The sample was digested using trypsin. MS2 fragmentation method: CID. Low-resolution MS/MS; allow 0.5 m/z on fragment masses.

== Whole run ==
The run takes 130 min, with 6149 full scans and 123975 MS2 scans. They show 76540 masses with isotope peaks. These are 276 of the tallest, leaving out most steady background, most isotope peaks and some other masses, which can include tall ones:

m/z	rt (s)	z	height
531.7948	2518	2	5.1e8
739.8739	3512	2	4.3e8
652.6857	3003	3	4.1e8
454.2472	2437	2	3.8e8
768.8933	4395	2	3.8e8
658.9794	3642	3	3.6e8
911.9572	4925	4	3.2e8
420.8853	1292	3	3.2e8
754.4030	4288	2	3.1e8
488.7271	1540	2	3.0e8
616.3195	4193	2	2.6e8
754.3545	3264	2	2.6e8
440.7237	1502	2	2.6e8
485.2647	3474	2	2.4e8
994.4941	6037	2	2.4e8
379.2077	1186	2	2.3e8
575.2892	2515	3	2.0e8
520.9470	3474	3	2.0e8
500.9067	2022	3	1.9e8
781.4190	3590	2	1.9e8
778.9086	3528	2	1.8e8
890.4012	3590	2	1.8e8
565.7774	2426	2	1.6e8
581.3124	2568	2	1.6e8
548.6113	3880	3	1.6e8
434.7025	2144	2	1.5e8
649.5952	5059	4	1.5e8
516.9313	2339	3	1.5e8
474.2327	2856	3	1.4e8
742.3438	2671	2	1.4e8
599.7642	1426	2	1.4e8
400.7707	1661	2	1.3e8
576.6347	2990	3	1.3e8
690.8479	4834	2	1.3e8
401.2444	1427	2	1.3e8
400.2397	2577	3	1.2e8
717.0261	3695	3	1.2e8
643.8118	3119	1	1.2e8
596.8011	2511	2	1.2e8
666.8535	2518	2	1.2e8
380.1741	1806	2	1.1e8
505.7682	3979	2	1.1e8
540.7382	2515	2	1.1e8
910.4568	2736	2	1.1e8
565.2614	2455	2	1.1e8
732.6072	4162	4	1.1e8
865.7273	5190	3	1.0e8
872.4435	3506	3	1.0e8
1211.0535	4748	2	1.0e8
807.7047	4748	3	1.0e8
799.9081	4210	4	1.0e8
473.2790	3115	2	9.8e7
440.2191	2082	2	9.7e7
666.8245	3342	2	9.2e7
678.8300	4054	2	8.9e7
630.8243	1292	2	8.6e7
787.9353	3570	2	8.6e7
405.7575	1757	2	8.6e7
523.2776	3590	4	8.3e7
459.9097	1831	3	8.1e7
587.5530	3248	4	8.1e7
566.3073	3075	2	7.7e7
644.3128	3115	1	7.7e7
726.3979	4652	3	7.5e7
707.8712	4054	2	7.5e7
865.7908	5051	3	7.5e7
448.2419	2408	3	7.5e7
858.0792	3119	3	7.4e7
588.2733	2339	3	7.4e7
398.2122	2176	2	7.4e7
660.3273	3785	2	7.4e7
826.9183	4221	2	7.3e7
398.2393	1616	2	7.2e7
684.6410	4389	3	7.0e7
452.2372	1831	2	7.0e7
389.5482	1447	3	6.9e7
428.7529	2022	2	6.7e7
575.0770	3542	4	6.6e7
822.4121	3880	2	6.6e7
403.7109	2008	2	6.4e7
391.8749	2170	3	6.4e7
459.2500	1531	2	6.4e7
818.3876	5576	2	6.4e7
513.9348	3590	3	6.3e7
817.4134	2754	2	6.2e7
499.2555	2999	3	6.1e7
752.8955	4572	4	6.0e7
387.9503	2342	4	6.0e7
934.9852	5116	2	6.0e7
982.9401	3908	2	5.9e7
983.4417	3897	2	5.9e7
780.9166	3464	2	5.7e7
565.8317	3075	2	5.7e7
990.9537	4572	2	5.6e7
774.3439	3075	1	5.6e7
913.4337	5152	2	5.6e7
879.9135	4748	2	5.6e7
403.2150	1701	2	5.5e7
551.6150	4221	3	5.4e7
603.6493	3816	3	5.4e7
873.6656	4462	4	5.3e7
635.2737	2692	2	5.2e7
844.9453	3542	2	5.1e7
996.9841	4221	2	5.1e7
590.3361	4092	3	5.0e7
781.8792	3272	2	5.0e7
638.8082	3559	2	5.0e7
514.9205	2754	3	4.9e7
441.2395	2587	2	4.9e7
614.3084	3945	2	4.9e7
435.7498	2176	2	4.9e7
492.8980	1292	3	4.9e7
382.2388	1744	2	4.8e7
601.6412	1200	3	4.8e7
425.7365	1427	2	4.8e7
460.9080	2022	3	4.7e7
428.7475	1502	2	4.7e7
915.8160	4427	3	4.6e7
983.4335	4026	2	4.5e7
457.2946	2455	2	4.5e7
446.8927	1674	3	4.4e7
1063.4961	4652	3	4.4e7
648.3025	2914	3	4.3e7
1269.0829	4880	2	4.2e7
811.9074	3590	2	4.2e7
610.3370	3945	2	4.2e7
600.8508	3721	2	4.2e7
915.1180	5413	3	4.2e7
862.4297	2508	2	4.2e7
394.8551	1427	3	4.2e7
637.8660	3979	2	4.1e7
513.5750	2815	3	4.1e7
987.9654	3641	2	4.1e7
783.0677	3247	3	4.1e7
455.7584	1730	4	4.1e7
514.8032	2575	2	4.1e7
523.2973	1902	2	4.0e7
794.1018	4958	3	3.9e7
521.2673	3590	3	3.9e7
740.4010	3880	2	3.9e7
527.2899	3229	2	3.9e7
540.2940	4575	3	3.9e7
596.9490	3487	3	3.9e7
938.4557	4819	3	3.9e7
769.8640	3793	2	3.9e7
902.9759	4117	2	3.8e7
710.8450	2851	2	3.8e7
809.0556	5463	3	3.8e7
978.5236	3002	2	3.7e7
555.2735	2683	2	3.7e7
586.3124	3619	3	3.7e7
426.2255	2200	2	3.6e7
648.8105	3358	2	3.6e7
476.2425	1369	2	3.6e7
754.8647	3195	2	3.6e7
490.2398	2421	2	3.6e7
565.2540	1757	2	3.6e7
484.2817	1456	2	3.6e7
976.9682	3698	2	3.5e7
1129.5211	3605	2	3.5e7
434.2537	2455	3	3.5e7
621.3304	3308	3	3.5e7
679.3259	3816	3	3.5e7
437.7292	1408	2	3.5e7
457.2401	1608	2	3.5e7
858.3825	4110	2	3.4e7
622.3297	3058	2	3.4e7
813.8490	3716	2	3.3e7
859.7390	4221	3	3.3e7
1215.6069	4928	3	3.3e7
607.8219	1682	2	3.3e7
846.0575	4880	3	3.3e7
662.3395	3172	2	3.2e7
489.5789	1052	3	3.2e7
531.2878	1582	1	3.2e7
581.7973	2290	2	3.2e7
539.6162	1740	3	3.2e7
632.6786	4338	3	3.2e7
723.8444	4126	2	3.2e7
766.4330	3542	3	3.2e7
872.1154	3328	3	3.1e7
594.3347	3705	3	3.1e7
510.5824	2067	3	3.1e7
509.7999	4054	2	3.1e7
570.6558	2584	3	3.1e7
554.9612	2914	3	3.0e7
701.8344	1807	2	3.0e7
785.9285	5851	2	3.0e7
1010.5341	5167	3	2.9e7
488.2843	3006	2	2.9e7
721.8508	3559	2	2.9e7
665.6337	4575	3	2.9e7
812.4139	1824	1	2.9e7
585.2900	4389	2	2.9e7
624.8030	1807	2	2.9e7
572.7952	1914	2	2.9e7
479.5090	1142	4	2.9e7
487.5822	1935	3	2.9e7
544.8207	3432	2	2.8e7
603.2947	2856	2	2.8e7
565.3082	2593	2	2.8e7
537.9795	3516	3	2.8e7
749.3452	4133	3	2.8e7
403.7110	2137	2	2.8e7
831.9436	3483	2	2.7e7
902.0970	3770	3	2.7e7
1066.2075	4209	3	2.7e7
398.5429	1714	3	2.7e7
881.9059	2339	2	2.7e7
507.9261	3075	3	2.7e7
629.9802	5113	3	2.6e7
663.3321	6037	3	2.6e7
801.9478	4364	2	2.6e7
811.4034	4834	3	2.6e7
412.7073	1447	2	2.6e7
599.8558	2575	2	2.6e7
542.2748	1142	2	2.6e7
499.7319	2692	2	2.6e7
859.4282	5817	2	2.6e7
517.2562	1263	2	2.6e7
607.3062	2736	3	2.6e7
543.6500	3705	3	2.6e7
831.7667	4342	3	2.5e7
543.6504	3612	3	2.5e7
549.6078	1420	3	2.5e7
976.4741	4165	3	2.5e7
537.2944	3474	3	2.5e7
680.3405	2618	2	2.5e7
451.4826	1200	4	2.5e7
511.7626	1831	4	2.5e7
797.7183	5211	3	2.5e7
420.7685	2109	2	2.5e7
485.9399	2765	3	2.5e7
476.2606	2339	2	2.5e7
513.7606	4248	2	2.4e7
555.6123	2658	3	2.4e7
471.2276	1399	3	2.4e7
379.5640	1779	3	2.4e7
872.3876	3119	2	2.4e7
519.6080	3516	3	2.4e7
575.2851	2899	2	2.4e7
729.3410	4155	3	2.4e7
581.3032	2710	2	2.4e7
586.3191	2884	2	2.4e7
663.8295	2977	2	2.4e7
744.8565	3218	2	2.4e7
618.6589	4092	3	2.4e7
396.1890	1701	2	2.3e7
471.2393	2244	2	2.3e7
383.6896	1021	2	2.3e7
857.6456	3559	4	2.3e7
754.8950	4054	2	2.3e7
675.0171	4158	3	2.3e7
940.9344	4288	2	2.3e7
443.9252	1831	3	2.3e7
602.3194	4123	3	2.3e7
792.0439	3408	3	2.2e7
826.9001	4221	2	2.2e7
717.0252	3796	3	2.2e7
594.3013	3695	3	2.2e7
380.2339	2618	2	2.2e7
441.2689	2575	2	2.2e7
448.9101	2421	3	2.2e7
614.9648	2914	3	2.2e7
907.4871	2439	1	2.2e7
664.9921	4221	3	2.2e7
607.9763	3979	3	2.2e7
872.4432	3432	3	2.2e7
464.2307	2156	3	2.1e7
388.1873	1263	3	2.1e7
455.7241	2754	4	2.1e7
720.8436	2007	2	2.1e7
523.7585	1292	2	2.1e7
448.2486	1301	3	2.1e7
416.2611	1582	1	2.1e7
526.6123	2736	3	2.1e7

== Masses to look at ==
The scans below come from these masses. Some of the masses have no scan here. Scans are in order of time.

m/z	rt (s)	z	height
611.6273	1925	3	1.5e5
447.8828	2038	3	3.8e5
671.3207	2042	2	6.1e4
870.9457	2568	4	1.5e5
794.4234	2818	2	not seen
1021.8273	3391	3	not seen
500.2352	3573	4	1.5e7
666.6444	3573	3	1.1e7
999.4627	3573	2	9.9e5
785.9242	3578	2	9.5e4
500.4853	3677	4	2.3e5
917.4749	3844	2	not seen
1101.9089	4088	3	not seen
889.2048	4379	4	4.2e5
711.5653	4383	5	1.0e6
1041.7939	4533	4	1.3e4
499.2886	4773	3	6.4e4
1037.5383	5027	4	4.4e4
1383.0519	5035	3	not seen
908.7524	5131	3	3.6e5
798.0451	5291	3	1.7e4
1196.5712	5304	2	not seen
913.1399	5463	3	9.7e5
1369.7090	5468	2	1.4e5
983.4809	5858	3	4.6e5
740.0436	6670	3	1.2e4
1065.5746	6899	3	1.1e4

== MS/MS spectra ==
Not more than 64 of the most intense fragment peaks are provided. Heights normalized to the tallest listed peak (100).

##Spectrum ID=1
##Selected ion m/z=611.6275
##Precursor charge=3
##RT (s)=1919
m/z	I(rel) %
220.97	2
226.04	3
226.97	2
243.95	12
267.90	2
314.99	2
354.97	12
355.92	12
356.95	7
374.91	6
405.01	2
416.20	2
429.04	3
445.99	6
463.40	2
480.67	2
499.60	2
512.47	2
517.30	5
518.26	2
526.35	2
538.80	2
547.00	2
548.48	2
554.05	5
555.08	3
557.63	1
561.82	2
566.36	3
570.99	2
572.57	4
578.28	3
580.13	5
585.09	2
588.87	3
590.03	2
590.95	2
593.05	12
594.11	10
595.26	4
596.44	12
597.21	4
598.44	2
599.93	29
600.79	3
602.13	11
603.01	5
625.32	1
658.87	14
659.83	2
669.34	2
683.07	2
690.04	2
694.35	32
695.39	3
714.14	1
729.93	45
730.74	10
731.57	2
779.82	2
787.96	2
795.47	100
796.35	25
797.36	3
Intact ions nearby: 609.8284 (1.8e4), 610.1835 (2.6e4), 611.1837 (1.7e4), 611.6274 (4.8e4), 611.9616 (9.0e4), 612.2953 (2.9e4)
Top candidate: DQMAATEQ(deam)DKTPLQQK, tentative / DQMAATEQDKTPLQ(deam)QK, speculative / DQMAATEQDKTPLQQ(deam)K, speculative
These differ only in where the modification sits.
What each peak is, assuming the first:
mz,ion
658.87,y11^2+
694.35,y12^2+
729.93,y13^2+
795.47,y14^2+
243.95,b2
374.91,b3
445.99,b4
779.82,b14^2+
226.04,b2-18
429.04,b4-17
602.13,b11-17^2+ or b11-18^2+

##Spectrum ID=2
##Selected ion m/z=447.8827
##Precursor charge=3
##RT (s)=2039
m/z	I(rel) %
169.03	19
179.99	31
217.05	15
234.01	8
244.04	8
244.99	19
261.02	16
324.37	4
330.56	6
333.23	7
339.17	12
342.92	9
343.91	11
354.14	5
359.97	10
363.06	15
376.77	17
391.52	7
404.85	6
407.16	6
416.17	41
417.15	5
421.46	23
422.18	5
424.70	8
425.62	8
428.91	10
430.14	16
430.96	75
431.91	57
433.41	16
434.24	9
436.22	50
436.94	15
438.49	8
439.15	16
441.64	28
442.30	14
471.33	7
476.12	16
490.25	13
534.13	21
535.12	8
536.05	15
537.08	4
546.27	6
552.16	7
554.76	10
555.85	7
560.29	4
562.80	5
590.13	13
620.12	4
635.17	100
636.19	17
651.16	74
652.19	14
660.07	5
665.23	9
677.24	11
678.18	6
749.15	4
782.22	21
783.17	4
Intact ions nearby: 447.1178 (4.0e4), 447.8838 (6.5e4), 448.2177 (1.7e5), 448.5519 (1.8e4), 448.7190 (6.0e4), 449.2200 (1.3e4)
Top candidate: KEFEMSNLQ(deam)SK, firm
What each peak is:
mz,ion
234.01,y2
363.06,y3
476.12,y4
590.13,y5
677.24,y6
339.17,y6^2+
534.13,b4
665.23,b5
333.23,b5^2+
376.77,b6^2+
490.25,b8^2+
554.76,b9^2+
217.05,y2-17
535.12,b4 M+1
678.18,y6 M+1

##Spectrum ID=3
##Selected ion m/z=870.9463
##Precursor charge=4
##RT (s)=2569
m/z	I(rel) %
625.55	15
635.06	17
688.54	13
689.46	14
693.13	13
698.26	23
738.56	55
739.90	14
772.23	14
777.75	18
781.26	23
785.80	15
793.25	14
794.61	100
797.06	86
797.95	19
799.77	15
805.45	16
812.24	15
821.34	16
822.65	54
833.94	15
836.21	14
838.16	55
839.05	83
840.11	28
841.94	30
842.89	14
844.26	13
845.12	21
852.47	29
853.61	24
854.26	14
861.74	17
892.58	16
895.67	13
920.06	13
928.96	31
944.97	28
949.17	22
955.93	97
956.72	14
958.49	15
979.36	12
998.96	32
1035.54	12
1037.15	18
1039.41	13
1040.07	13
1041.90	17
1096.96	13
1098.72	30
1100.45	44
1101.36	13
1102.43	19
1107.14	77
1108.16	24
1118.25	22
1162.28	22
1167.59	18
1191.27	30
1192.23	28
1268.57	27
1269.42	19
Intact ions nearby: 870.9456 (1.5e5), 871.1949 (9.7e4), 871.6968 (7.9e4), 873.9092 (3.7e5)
Top candidate: KTEEKPEEEPAPEEHKPQSLQELVSHTVVR, firm
What each peak is:
mz,ion
698.26,y6
1039.41,y9
1167.59,y10
1107.14,y19^2+
738.56,y19^3+
1191.27,y21^2+
794.61,y21^3+
955.93,y25^3+
1100.45,b9
1268.57,b11
812.24,b14^2+
944.97,b16^2+
797.06,y14^2+ or y7
1101.36,b9 M+1
1269.42,b11 M+1

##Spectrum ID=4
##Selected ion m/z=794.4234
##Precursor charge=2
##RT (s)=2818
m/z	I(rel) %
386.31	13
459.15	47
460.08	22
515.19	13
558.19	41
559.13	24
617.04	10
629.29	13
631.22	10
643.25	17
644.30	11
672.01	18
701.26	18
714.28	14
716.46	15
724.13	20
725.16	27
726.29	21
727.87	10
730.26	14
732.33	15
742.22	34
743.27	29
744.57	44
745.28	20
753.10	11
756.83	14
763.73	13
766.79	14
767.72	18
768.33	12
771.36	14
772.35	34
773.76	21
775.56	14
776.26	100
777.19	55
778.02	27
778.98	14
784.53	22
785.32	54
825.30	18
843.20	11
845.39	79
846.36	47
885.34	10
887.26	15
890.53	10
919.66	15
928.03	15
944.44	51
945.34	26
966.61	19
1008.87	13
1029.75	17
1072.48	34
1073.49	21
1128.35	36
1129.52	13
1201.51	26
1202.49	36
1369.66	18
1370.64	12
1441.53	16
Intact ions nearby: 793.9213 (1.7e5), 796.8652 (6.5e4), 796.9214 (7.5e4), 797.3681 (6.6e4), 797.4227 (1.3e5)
Top candidate: GQTVEQVTN(deam)AVGALAK picked at isotope +1, good
What each peak is:
mz,ion
459.15,y5
558.19,y6
629.29,y7
845.39,y9
944.44,y10
1072.48,y11
1201.51,y12
701.26,y14^2+
515.19,b5
643.25,b6
742.22,b7
843.20,b8
1128.35,b11
1369.66,b14
725.16,b7-17
825.30,b8-18
714.28,a7
846.36,y9 M+1
945.34,y10 M+1
1073.49,y11 M+1
1129.52,b11 M+1
1370.64,b14 M+1

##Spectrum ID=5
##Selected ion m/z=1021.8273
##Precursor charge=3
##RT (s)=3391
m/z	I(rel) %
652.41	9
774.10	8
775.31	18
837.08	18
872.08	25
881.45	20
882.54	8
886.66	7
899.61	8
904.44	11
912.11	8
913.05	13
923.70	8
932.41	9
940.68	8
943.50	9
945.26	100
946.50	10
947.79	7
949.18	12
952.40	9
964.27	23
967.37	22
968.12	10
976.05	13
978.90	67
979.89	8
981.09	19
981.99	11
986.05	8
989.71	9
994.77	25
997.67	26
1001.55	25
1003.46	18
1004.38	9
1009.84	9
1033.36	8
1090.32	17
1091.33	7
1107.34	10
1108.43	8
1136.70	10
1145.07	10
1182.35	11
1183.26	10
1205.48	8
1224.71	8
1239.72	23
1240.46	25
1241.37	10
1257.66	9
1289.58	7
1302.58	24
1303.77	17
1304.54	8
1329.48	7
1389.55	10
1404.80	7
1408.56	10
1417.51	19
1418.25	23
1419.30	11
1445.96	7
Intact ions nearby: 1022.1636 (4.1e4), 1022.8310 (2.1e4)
Top candidate: Q(deam)TPEEPPKEAPPEDQSPTAEEPTGIFLK, tentative / QTPEEPPKEAPPEDQ(deam)SPTAEEPTGIFLK, speculative
These differ only in where the modification sits.
What each peak is, assuming the first:
mz,ion
775.31,y7
904.44,y8
1033.36,y9
1389.55,y13
1239.72,y23^2+
1417.51,y26^2+
945.26,y26^3+
774.10,b14^2+
1145.07,b21^2+
1329.48,b25^2+
1090.32,b10-18
881.45,y16^2+ or b16^2+
978.90,y18^2+ or y27^3+
1205.48,y11 or b11
1302.58,y12 or b12

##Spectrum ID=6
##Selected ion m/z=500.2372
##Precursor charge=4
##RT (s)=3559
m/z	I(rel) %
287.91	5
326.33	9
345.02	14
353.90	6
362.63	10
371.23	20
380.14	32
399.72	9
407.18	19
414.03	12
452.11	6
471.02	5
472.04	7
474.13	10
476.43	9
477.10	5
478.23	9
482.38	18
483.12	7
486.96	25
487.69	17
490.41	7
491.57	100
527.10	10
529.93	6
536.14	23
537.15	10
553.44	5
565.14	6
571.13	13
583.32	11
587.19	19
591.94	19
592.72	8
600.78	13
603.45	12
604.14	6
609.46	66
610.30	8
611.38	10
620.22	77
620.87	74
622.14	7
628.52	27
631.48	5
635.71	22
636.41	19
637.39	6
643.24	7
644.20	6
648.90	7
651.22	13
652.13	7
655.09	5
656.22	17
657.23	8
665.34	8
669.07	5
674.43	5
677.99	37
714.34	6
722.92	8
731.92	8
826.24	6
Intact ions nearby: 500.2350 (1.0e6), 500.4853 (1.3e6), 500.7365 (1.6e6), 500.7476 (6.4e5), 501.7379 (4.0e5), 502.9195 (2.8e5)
Top candidate: DGDKNNDGRIDFDEFLK, firm
What each peak is:
mz,ion
407.18,y3
536.14,y4
651.22,y5
326.33,y5^2+
620.22,y10^2+
414.03,y10^3+
677.99,y11^2+
571.13,y14^3+
609.46,y15^3+
628.52,y16^3+
287.91,b3
380.14,b7^2+
486.96,b9^2+
362.63,b10^3+
600.78,b11^2+
674.43,b12^2+
731.92,b13^2+
399.72,b8-18^2+ or y6^2+
591.94,y9^2+ or b11-18^2+
537.15,y4 M+1
652.13,y5 M+1

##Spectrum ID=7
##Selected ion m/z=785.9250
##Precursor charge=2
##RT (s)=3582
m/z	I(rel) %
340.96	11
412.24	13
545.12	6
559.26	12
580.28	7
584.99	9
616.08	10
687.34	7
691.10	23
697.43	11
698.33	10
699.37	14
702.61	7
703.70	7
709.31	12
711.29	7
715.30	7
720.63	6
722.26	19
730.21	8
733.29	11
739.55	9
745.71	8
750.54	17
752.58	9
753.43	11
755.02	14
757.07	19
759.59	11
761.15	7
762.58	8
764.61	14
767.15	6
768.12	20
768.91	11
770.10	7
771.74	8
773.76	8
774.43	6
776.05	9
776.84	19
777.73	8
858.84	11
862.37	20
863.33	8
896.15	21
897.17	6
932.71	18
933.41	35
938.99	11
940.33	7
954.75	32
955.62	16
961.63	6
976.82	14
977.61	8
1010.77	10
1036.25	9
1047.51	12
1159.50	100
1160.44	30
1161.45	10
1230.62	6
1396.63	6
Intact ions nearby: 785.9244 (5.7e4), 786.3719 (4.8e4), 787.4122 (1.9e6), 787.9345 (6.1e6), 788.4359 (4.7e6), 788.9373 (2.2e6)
Top candidate: LNLAPTVTSELEQR, firm
What each peak is:
mz,ion
545.12,y4
761.15,y6
862.37,y7
961.63,y8
1159.50,y10
580.28,y10^2+
1230.62,y11
616.08,y11^2+
340.96,b3
412.24,b4
709.31,b7
1396.63,b13
776.84,precursor-18^2+
863.33,y7 M+1
1160.44,y10 M+1

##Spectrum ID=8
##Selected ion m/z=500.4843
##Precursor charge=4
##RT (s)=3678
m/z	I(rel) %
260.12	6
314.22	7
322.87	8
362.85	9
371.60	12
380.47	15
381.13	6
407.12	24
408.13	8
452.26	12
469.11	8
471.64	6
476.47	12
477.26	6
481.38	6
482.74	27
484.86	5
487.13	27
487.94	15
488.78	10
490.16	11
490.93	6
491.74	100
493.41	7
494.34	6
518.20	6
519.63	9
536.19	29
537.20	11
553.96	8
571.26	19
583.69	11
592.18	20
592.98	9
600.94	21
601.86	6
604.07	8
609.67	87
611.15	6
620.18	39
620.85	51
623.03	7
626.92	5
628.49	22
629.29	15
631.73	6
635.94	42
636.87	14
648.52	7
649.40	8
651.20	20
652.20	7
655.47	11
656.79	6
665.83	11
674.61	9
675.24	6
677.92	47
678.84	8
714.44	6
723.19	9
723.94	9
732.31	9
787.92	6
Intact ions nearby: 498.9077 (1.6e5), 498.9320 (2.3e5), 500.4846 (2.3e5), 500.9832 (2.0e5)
Top candidate: DGDKNN(deam)DGRIDFDEFLK, speculative / DGDKN(deam)NDGRIDFDEFLK, speculative / DGDKNNDGRIDFDEFLK picked at isotope +1, speculative
What each peak is, assuming the first:
mz,ion
407.12,y3
536.19,y4
651.20,y5
620.18,y10^2+
677.92,y11^2+
609.67,y15^3+
487.13,b9^2+
674.61,b12^2+
732.31,b13^2+
518.20,y4-18
592.18,y9^2+ or b11-18^2+
408.13,y3 M+1
537.20,y4 M+1
652.20,y5 M+1

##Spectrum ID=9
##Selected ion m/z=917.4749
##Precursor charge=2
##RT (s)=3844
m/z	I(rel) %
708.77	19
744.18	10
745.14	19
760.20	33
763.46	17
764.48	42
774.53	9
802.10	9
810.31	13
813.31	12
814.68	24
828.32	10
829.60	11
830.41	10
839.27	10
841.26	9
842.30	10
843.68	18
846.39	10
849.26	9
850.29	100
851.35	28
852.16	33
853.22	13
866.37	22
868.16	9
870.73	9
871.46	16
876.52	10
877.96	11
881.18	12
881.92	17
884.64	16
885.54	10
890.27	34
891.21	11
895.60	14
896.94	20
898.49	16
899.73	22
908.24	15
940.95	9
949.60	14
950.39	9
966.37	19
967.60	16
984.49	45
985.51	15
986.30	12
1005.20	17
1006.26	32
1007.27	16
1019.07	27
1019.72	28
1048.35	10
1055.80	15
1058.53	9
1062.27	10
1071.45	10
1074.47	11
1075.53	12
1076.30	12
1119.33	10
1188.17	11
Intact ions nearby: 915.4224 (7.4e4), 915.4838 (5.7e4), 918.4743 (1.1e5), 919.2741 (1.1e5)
Top candidate: TIQTAEALGVPYEQWK, good
What each peak is:
mz,ion
850.29,y6
1006.26,y8
828.32,b8
984.49,b10
810.31,b8-18 or y14^2+
851.35,y6 M+1
985.51,b10 M+1
1007.27,y8 M+1

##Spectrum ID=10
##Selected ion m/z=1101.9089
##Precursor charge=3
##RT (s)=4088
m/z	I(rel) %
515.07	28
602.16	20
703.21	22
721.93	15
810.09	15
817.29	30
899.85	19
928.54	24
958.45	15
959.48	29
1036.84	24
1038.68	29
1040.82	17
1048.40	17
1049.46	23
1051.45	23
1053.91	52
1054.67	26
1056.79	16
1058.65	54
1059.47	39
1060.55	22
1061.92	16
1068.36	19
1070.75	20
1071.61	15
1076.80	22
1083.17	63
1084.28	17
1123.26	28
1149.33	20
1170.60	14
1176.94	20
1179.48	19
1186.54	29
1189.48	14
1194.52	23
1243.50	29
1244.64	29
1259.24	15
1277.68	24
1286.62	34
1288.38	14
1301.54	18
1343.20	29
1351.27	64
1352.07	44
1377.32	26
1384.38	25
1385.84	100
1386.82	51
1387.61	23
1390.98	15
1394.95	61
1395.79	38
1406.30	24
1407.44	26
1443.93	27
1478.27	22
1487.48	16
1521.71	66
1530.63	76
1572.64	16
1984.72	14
Top candidate: LDSTQLQQLHNQVLLEQQQLQNTSPSSPK picked at isotope +1, good
What each peak is:
mz,ion
515.07,y5
602.16,y6
703.21,y7
817.29,y8
1058.65,y10
1186.54,y11
721.93,y13^2+
899.85,y16^2+
1259.24,y22^2+
1443.93,y25^2+
810.09,b14^2+
1123.26,b19^2+
1179.48,b20^2+
1243.50,b21^2+
1351.27,b23^2+
1394.95,b24^2+
1530.63,b27^2+
1170.60,b20-18^2+
1385.84,b24-18^2+
1521.71,b27-18^2+ or b27-17^2+
1059.47,y10 M+1

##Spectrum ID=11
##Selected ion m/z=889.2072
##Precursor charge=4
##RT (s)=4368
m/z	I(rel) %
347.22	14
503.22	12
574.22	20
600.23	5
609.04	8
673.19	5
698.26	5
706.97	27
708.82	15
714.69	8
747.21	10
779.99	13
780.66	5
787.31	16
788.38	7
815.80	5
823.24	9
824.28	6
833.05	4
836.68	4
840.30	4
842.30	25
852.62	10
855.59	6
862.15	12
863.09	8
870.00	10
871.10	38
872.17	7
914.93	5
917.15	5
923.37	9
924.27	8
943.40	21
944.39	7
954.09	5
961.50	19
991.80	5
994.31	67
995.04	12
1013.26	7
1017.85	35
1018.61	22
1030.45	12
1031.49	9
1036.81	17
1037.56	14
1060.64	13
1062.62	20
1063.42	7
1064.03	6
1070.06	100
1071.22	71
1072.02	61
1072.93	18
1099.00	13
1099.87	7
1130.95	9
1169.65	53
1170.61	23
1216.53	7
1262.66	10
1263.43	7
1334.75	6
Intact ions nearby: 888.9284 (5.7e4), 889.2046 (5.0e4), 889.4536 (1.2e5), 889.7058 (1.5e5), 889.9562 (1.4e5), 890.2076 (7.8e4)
Top candidate: LGVHALSCHGWVLGEHGDSSVPVWSGVNVAGVSLK, good
What each peak is:
mz,ion
347.22,y3
503.22,y5
574.22,y6
673.19,y7
787.31,y8
943.40,y10
1030.45,y11
1216.53,y12
714.69,b21^3+
747.21,b22^3+
1169.65,b23^2+
1262.66,b24^2+
842.30,b24^3+
871.10,b25^3+
1334.75,b26^2+
923.37,b27^3+
994.31,b29^3+
1017.85,b30^3+
1036.81,b31^3+
1070.06,b32^3+
1099.00,b33^3+
706.97,y14^2+ or b14-18^2+
708.82,y21^3+ or b21-18^3+
779.99,b23^3+ or b15^2+
1062.62,y21^2+ or b21-18^2+
788.38,y8 M+1
944.39,y10 M+1
1031.49,y11 M+1

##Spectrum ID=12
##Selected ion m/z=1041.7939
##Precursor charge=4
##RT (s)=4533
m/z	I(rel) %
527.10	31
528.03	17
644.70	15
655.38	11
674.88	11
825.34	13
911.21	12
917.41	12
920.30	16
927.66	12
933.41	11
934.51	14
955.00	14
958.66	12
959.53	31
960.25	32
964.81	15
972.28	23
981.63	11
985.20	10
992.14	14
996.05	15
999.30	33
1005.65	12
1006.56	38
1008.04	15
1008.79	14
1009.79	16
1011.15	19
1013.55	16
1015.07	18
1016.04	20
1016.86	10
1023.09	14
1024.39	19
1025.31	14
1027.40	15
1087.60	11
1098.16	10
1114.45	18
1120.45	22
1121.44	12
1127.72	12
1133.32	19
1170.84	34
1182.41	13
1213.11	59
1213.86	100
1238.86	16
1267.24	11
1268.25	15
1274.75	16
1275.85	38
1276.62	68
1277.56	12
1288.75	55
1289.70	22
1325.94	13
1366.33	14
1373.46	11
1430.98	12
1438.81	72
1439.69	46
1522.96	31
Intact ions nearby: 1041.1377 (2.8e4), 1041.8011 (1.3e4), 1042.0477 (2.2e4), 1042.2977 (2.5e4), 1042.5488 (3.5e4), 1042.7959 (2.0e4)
Top candidate: QLMEEAKEPAFPELKPNLEPMQPEVPAPVVGLQPPASR, good
What each peak is:
mz,ion
527.10,y5
655.38,y6
825.34,y8
1120.45,y11
1288.75,y13
1098.16,b19^2+
1438.81,b25^2+
1522.96,b27^2+
1170.84,b32^3+
959.53,b8 or b25^3+
1267.24,b22-18^2+ or y24-18^2+
1275.85,b22^2+ or y24^2+
1121.44,y11 M+1
1289.70,y13 M+1

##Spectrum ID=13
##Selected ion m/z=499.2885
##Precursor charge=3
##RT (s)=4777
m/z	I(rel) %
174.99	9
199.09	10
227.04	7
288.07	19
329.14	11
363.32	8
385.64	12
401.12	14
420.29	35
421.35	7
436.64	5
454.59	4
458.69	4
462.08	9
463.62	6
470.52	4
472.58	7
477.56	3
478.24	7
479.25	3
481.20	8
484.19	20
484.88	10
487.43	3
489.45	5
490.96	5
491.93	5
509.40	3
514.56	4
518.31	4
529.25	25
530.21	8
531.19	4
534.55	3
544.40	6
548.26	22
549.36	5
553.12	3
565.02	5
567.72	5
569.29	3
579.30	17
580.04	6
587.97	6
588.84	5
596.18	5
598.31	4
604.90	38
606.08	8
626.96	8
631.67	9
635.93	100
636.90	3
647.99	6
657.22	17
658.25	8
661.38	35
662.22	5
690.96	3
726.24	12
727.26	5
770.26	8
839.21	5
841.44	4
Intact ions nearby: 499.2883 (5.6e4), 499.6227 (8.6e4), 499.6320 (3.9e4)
Top candidate: RFAFGFLQQLLR, firm
What each peak is:
mz,ion
174.99,y1
288.07,y2
401.12,y3
529.25,y4
657.22,y5
329.14,y5^2+
770.26,y6
385.64,y6^2+
579.30,b5
726.24,b6
420.29,b7^2+
484.19,b8^2+
548.26,b9^2+
604.90,b10^2+
661.38,b11^2+
530.21,y4 M+1
658.25,y5 M+1
727.26,b6 M+1

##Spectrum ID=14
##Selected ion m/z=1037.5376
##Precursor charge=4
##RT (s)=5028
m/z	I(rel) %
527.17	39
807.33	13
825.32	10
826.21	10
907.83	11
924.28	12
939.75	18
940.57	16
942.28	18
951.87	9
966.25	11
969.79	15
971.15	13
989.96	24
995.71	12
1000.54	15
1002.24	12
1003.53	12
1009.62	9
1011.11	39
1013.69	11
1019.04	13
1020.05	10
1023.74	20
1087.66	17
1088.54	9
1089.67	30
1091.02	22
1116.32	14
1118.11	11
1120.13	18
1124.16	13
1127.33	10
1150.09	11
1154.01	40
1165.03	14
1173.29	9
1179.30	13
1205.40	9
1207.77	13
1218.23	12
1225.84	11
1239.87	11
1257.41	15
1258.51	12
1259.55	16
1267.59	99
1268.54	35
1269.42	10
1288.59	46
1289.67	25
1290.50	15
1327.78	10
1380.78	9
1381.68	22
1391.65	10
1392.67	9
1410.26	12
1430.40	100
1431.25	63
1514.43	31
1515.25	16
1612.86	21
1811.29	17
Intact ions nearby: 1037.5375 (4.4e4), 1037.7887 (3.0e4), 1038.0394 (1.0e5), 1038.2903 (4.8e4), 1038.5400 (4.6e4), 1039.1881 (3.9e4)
Against scan 12, the neutral mass is about 17.03 Da lighter. Shared peaks include scan 12's y5, y8 and y13. Moved by the same mass, divided by the ion's charge: that scan's b19^2+ to 1089.67, b25^2+ to 1430.40, b27^2+ to 1514.43, b32^3+ to 1165.03.
Top candidate: (pyro)-QLMEEAKEPAFPELKPNLEPMQPEVPAPVVGLQPPASR, good
What each peak is:
mz,ion
527.17,y5
825.32,y8
1288.59,y13
942.28,b8
1257.41,b11
1089.67,b19^2+
1267.59,b22^2+
1380.78,b24^2+
1430.40,b25^2+
1514.43,b27^2+
1127.33,b31^3+
1165.03,b32^3+
1811.29,b33^2+
1207.77,b33^3+
807.33,y8-18 or y16^2+
924.28,y9 or b8-18
1258.51,b11 M+1
1289.67,y13 M+1

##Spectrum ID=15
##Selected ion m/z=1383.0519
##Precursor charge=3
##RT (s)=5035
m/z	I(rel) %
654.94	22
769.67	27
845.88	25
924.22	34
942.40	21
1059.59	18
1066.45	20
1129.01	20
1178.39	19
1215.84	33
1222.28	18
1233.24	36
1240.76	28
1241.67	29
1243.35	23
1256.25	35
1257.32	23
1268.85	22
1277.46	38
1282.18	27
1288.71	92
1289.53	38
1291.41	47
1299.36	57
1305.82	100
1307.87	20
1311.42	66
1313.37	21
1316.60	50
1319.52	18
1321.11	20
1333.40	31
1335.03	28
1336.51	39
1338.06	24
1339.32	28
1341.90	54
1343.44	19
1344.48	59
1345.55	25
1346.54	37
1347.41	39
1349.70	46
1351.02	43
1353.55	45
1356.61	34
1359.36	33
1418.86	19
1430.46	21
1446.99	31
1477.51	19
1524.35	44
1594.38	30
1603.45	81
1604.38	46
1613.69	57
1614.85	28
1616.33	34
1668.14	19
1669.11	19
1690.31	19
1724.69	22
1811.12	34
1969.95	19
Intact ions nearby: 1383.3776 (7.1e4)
Same neutral mass as scan 14, in a different charge state and at about the same time. Shared peaks include that scan's b8, b25^2+, b33^2+ and y13.
Top candidate: (pyro)-QLMEEAKEPAFPELKPNLEPMQPEVPAPVVGLQPPASR, good
What each peak is:
mz,ion
1288.71,y13
1613.69,y16
1969.95,y19
1603.45,y30^2+
1668.14,y31^2+
942.40,b8
1724.69,b15
1316.60,b23^2+
1430.46,b25^2+
1690.31,b31^2+
1811.12,b33^2+
1594.38,y30-18^2+
1129.01,b20-18^2+
1289.53,y13 M+1
1614.85,y16 M+1

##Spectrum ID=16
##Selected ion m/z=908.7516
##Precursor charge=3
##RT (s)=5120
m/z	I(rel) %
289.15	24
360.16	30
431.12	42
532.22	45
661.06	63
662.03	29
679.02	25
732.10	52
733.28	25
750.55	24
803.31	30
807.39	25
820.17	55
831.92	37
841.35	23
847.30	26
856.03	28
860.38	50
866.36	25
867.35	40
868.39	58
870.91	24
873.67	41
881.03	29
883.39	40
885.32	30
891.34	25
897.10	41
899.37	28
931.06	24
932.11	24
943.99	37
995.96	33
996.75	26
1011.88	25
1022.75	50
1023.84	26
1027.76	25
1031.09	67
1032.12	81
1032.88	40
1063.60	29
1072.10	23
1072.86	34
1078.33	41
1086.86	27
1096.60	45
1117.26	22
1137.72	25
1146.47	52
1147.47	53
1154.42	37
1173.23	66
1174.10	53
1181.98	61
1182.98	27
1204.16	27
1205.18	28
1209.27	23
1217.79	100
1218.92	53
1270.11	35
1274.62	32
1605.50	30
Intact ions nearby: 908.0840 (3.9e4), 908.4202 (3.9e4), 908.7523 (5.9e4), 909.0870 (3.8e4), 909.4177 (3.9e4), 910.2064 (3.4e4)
Top candidate: IM(ox)TYVSC(cam)FYHAFAGAEQAETAANR, good
What each peak is:
mz,ion
289.15,y2
360.16,y3
431.12,y4
532.22,y5
661.06,y6
732.10,y7
860.38,y8
1117.26,y11
1181.98,y21^2+
868.39,b15^2+
1147.47,b20^2+
662.03,y6 M+1
733.28,y7 M+1

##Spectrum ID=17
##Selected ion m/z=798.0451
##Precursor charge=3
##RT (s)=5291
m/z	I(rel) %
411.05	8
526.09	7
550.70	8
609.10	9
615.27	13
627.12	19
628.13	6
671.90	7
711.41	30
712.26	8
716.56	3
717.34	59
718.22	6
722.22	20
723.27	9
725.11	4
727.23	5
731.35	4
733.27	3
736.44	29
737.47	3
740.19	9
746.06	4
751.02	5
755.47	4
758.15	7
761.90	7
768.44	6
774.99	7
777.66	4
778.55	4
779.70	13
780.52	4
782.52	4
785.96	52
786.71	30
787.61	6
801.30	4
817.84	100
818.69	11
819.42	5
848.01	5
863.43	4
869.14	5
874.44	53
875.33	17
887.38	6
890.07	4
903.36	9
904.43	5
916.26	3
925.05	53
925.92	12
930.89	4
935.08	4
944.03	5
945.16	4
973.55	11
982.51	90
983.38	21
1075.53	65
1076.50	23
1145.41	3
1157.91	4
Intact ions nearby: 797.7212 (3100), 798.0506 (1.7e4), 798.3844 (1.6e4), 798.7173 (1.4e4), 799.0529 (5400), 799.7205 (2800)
Top candidate: ELWDTLYQ(deam)LETDKFEFGEK, good
What each peak is:
mz,ion
609.10,y5
615.27,y10^2+
671.90,y11^2+
736.44,y12^2+
817.84,y13^2+
874.44,y14^2+
925.05,y15^2+
982.51,y16^2+
1075.53,y17^2+
717.34,y17^3+
973.55,y16-18^2+
903.36,b7-18
904.43,b7-18 M+1

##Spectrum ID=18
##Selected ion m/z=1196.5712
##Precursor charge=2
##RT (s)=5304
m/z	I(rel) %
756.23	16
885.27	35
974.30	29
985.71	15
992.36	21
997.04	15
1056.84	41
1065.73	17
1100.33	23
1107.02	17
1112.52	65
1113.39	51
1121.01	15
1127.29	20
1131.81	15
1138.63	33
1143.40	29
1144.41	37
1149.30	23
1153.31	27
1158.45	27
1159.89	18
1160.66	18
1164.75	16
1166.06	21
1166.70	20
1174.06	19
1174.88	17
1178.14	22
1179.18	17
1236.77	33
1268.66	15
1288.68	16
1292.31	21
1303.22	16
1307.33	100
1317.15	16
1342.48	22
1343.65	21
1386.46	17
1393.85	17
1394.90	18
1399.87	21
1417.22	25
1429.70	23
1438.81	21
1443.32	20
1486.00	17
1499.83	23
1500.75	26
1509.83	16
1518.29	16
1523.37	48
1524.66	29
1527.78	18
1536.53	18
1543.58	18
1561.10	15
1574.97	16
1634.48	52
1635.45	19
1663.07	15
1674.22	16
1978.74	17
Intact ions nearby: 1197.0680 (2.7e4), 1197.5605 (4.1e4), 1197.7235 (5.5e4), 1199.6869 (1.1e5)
Top candidate: unidentified

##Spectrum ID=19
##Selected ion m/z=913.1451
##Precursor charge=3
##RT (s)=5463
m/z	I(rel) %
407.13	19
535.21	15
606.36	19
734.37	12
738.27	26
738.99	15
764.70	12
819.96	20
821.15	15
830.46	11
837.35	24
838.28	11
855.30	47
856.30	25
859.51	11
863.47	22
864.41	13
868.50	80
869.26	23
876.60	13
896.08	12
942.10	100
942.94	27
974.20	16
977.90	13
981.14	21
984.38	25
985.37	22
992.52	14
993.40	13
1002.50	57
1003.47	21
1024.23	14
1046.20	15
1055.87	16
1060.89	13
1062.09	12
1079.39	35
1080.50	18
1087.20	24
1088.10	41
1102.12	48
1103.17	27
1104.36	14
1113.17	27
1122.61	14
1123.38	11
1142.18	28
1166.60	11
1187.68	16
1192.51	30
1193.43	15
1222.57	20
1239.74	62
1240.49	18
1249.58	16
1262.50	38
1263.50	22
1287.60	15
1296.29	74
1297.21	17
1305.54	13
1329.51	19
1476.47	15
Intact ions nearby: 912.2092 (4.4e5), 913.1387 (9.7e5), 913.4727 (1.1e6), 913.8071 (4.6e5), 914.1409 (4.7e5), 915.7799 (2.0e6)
Top candidate: GQLTIDQVFPYPSVLSEEQAQFLK, firm
What each peak is:
mz,ion
407.13,y3
535.21,y4
606.36,y5
734.37,y6
863.47,y7
992.52,y8
1079.39,y9
1192.51,y10
819.96,y14^2+
868.50,y15^2+
942.10,y16^2+
1113.17,y19^2+
855.30,b8
1262.50,b11
1102.12,b20^2+
1239.74,b22^2+
1296.29,b23^2+
859.51,y15-18^2+
837.35,b8-18
984.38,b9-18
738.27,y13^2+ or b7-18
1002.50,b18^2+ or b9
856.30,b8 M+1
864.41,y7 M+1
1080.50,y9 M+1
1193.43,y10 M+1
1263.50,b11 M+1

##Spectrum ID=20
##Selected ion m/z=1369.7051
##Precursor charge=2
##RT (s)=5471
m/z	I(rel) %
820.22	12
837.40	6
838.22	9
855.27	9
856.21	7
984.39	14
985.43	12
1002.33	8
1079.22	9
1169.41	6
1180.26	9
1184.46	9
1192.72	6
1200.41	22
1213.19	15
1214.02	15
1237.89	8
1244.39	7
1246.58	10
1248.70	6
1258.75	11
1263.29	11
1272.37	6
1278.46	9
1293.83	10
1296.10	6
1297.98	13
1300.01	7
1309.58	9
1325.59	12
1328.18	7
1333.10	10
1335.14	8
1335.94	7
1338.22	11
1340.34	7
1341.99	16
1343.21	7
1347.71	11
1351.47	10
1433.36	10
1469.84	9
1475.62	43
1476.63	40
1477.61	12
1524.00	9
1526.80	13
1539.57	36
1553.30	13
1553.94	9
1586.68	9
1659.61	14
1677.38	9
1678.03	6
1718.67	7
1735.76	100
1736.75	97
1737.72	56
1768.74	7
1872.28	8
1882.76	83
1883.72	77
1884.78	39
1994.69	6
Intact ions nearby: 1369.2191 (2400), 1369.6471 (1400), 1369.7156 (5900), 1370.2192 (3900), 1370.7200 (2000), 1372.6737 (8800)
Top candidate: GQLTIDQVFPYPSVLSEEQAQFLK picked at isotope +1, speculative
What each peak is:
mz,ion
1079.22,y9
1192.72,y10
1475.62,y13
1735.76,y15
1882.76,y16
1169.41,y20^2+
855.27,b8
1002.33,b9
1718.67,y15-17
837.40,b8-18
838.22,b8-17
984.39,b9-18
1244.39,b11-18
1476.63,y13 M+1
1736.75,y15 M+1
1883.72,y16 M+1

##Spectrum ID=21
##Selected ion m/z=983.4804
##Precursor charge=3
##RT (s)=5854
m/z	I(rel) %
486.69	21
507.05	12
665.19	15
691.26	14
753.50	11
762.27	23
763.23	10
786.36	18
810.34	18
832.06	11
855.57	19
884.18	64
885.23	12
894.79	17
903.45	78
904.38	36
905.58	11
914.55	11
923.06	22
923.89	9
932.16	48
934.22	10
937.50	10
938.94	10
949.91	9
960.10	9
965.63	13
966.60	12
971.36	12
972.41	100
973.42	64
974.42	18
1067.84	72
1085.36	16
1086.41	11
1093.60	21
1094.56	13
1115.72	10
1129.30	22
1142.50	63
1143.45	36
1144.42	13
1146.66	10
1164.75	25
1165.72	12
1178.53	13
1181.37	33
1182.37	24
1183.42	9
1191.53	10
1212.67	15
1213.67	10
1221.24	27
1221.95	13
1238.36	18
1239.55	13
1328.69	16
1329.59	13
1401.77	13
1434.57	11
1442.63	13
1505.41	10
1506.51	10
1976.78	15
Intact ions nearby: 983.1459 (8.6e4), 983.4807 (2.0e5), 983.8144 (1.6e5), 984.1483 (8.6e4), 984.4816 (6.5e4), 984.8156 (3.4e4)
Top candidate: DYLMSTHFWGPVANWGLPIAAINDMK picked at isotope +1, good
What each peak is:
mz,ion
507.05,y4
691.26,y6
762.27,y7
972.41,y9
486.69,y9^2+
1142.50,y11
1328.69,y12
1442.63,y13
855.57,y16^2+
884.18,y17^2+
1181.37,b9
1238.36,b10
1434.57,b12
753.50,b13^2+
810.34,b14^2+
903.45,b15^2+
932.16,b16^2+
1093.60,b19^2+
1129.30,b20^2+
1164.75,b21^2+
1221.24,b22^2+
894.79,b15-17^2+ or b15-18^2+
763.23,y7 M+1
973.42,y9 M+1
1143.45,y11 M+1
1182.37,b9 M+1
1239.55,b10 M+1
1329.59,y12 M+1

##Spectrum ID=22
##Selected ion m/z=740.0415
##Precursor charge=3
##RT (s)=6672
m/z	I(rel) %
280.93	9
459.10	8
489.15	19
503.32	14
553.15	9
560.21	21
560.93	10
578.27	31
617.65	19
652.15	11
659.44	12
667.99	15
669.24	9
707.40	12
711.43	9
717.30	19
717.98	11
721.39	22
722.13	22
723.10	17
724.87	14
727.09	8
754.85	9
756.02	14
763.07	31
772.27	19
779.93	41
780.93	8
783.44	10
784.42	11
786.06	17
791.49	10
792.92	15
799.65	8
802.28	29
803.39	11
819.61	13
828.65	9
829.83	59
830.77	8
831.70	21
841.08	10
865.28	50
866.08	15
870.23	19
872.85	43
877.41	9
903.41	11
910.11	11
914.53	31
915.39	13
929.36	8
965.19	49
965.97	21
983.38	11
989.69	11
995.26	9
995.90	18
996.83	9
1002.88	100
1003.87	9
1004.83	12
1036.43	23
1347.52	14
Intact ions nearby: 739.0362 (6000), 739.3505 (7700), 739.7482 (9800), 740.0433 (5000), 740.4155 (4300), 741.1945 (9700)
Top candidate: NVFLSPMSISSALAM(ox)VFMGAK picked at isotope +1, firm
What each peak is:
mz,ion
553.15,y5
652.15,y6
799.65,y7
870.23,y8
983.38,y9
872.85,y17^2+
929.36,y18^2+
1002.88,y19^2+
989.69,b9
1347.52,b13
783.44,b15^2+

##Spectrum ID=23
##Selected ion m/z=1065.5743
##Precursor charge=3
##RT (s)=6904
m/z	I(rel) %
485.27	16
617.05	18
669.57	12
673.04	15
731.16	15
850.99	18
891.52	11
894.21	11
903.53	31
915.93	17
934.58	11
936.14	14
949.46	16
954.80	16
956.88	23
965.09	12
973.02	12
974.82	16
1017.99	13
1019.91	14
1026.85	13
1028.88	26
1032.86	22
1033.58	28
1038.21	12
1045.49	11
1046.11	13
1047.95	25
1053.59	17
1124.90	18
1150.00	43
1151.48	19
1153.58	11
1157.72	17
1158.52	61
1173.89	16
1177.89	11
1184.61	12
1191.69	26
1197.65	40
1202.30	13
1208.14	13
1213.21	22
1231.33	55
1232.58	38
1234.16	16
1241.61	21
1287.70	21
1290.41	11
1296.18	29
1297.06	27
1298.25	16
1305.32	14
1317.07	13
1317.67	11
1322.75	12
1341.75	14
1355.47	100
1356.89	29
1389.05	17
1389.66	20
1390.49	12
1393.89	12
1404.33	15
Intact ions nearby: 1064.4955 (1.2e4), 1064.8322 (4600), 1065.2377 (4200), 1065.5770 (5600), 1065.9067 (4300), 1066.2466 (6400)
Top candidate: no peptide assigned

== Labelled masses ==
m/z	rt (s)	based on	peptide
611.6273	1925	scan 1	DQMAATEQ(deam)DKTPLQQK (site uncertain)
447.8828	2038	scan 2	KEFEMSNLQ(deam)SK
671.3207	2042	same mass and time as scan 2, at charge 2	KEFEMSNLQ(deam)SK
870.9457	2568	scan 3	KTEEKPEEEPAPEEHKPQSLQELVSHTVVR
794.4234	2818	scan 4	GQTVEQVTN(deam)AVGALAK picked at isotope +1
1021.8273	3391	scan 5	Q(deam)TPEEPPKEAPPEDQSPTAEEPTGIFLK (uncertain)
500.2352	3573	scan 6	DGDKNNDGRIDFDEFLK
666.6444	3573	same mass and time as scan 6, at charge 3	DGDKNNDGRIDFDEFLK
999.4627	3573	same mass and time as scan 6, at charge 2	DGDKNNDGRIDFDEFLK
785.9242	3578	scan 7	LNLAPTVTSELEQR
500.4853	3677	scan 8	DGDKNN(deam)DGRIDFDEFLK (modification uncertain)
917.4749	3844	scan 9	TIQTAEALGVPYEQWK
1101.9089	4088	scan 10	LDSTQLQQLHNQVLLEQQQLQNTSPSSPK picked at isotope +1
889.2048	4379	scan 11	LGVHALSCHGWVLGEHGDSSVPVWSGVNVAGVSLK
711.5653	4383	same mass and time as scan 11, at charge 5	LGVHALSCHGWVLGEHGDSSVPVWSGVNVAGVSLK
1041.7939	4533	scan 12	QLMEEAKEPAFPELKPNLEPMQPEVPAPVVGLQPPASR
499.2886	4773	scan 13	RFAFGFLQQLLR
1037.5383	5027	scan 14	(pyro)-QLMEEAKEPAFPELKPNLEPMQPEVPAPVVGLQPPASR
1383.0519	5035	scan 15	(pyro)-QLMEEAKEPAFPELKPNLEPMQPEVPAPVVGLQPPASR
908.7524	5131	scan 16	IM(ox)TYVSC(cam)FYHAFAGAEQAETAANR
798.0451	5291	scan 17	ELWDTLYQ(deam)LETDKFEFGEK
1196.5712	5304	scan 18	unknown
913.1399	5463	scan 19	GQLTIDQVFPYPSVLSEEQAQFLK
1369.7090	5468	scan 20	GQLTIDQVFPYPSVLSEEQAQFLK picked at isotope +1 (only a guess)
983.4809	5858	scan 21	DYLMSTHFWGPVANWGLPIAAINDMK picked at isotope +1
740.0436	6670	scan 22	NVFLSPMSISSALAM(ox)VFMGAK picked at isotope +1
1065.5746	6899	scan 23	unknown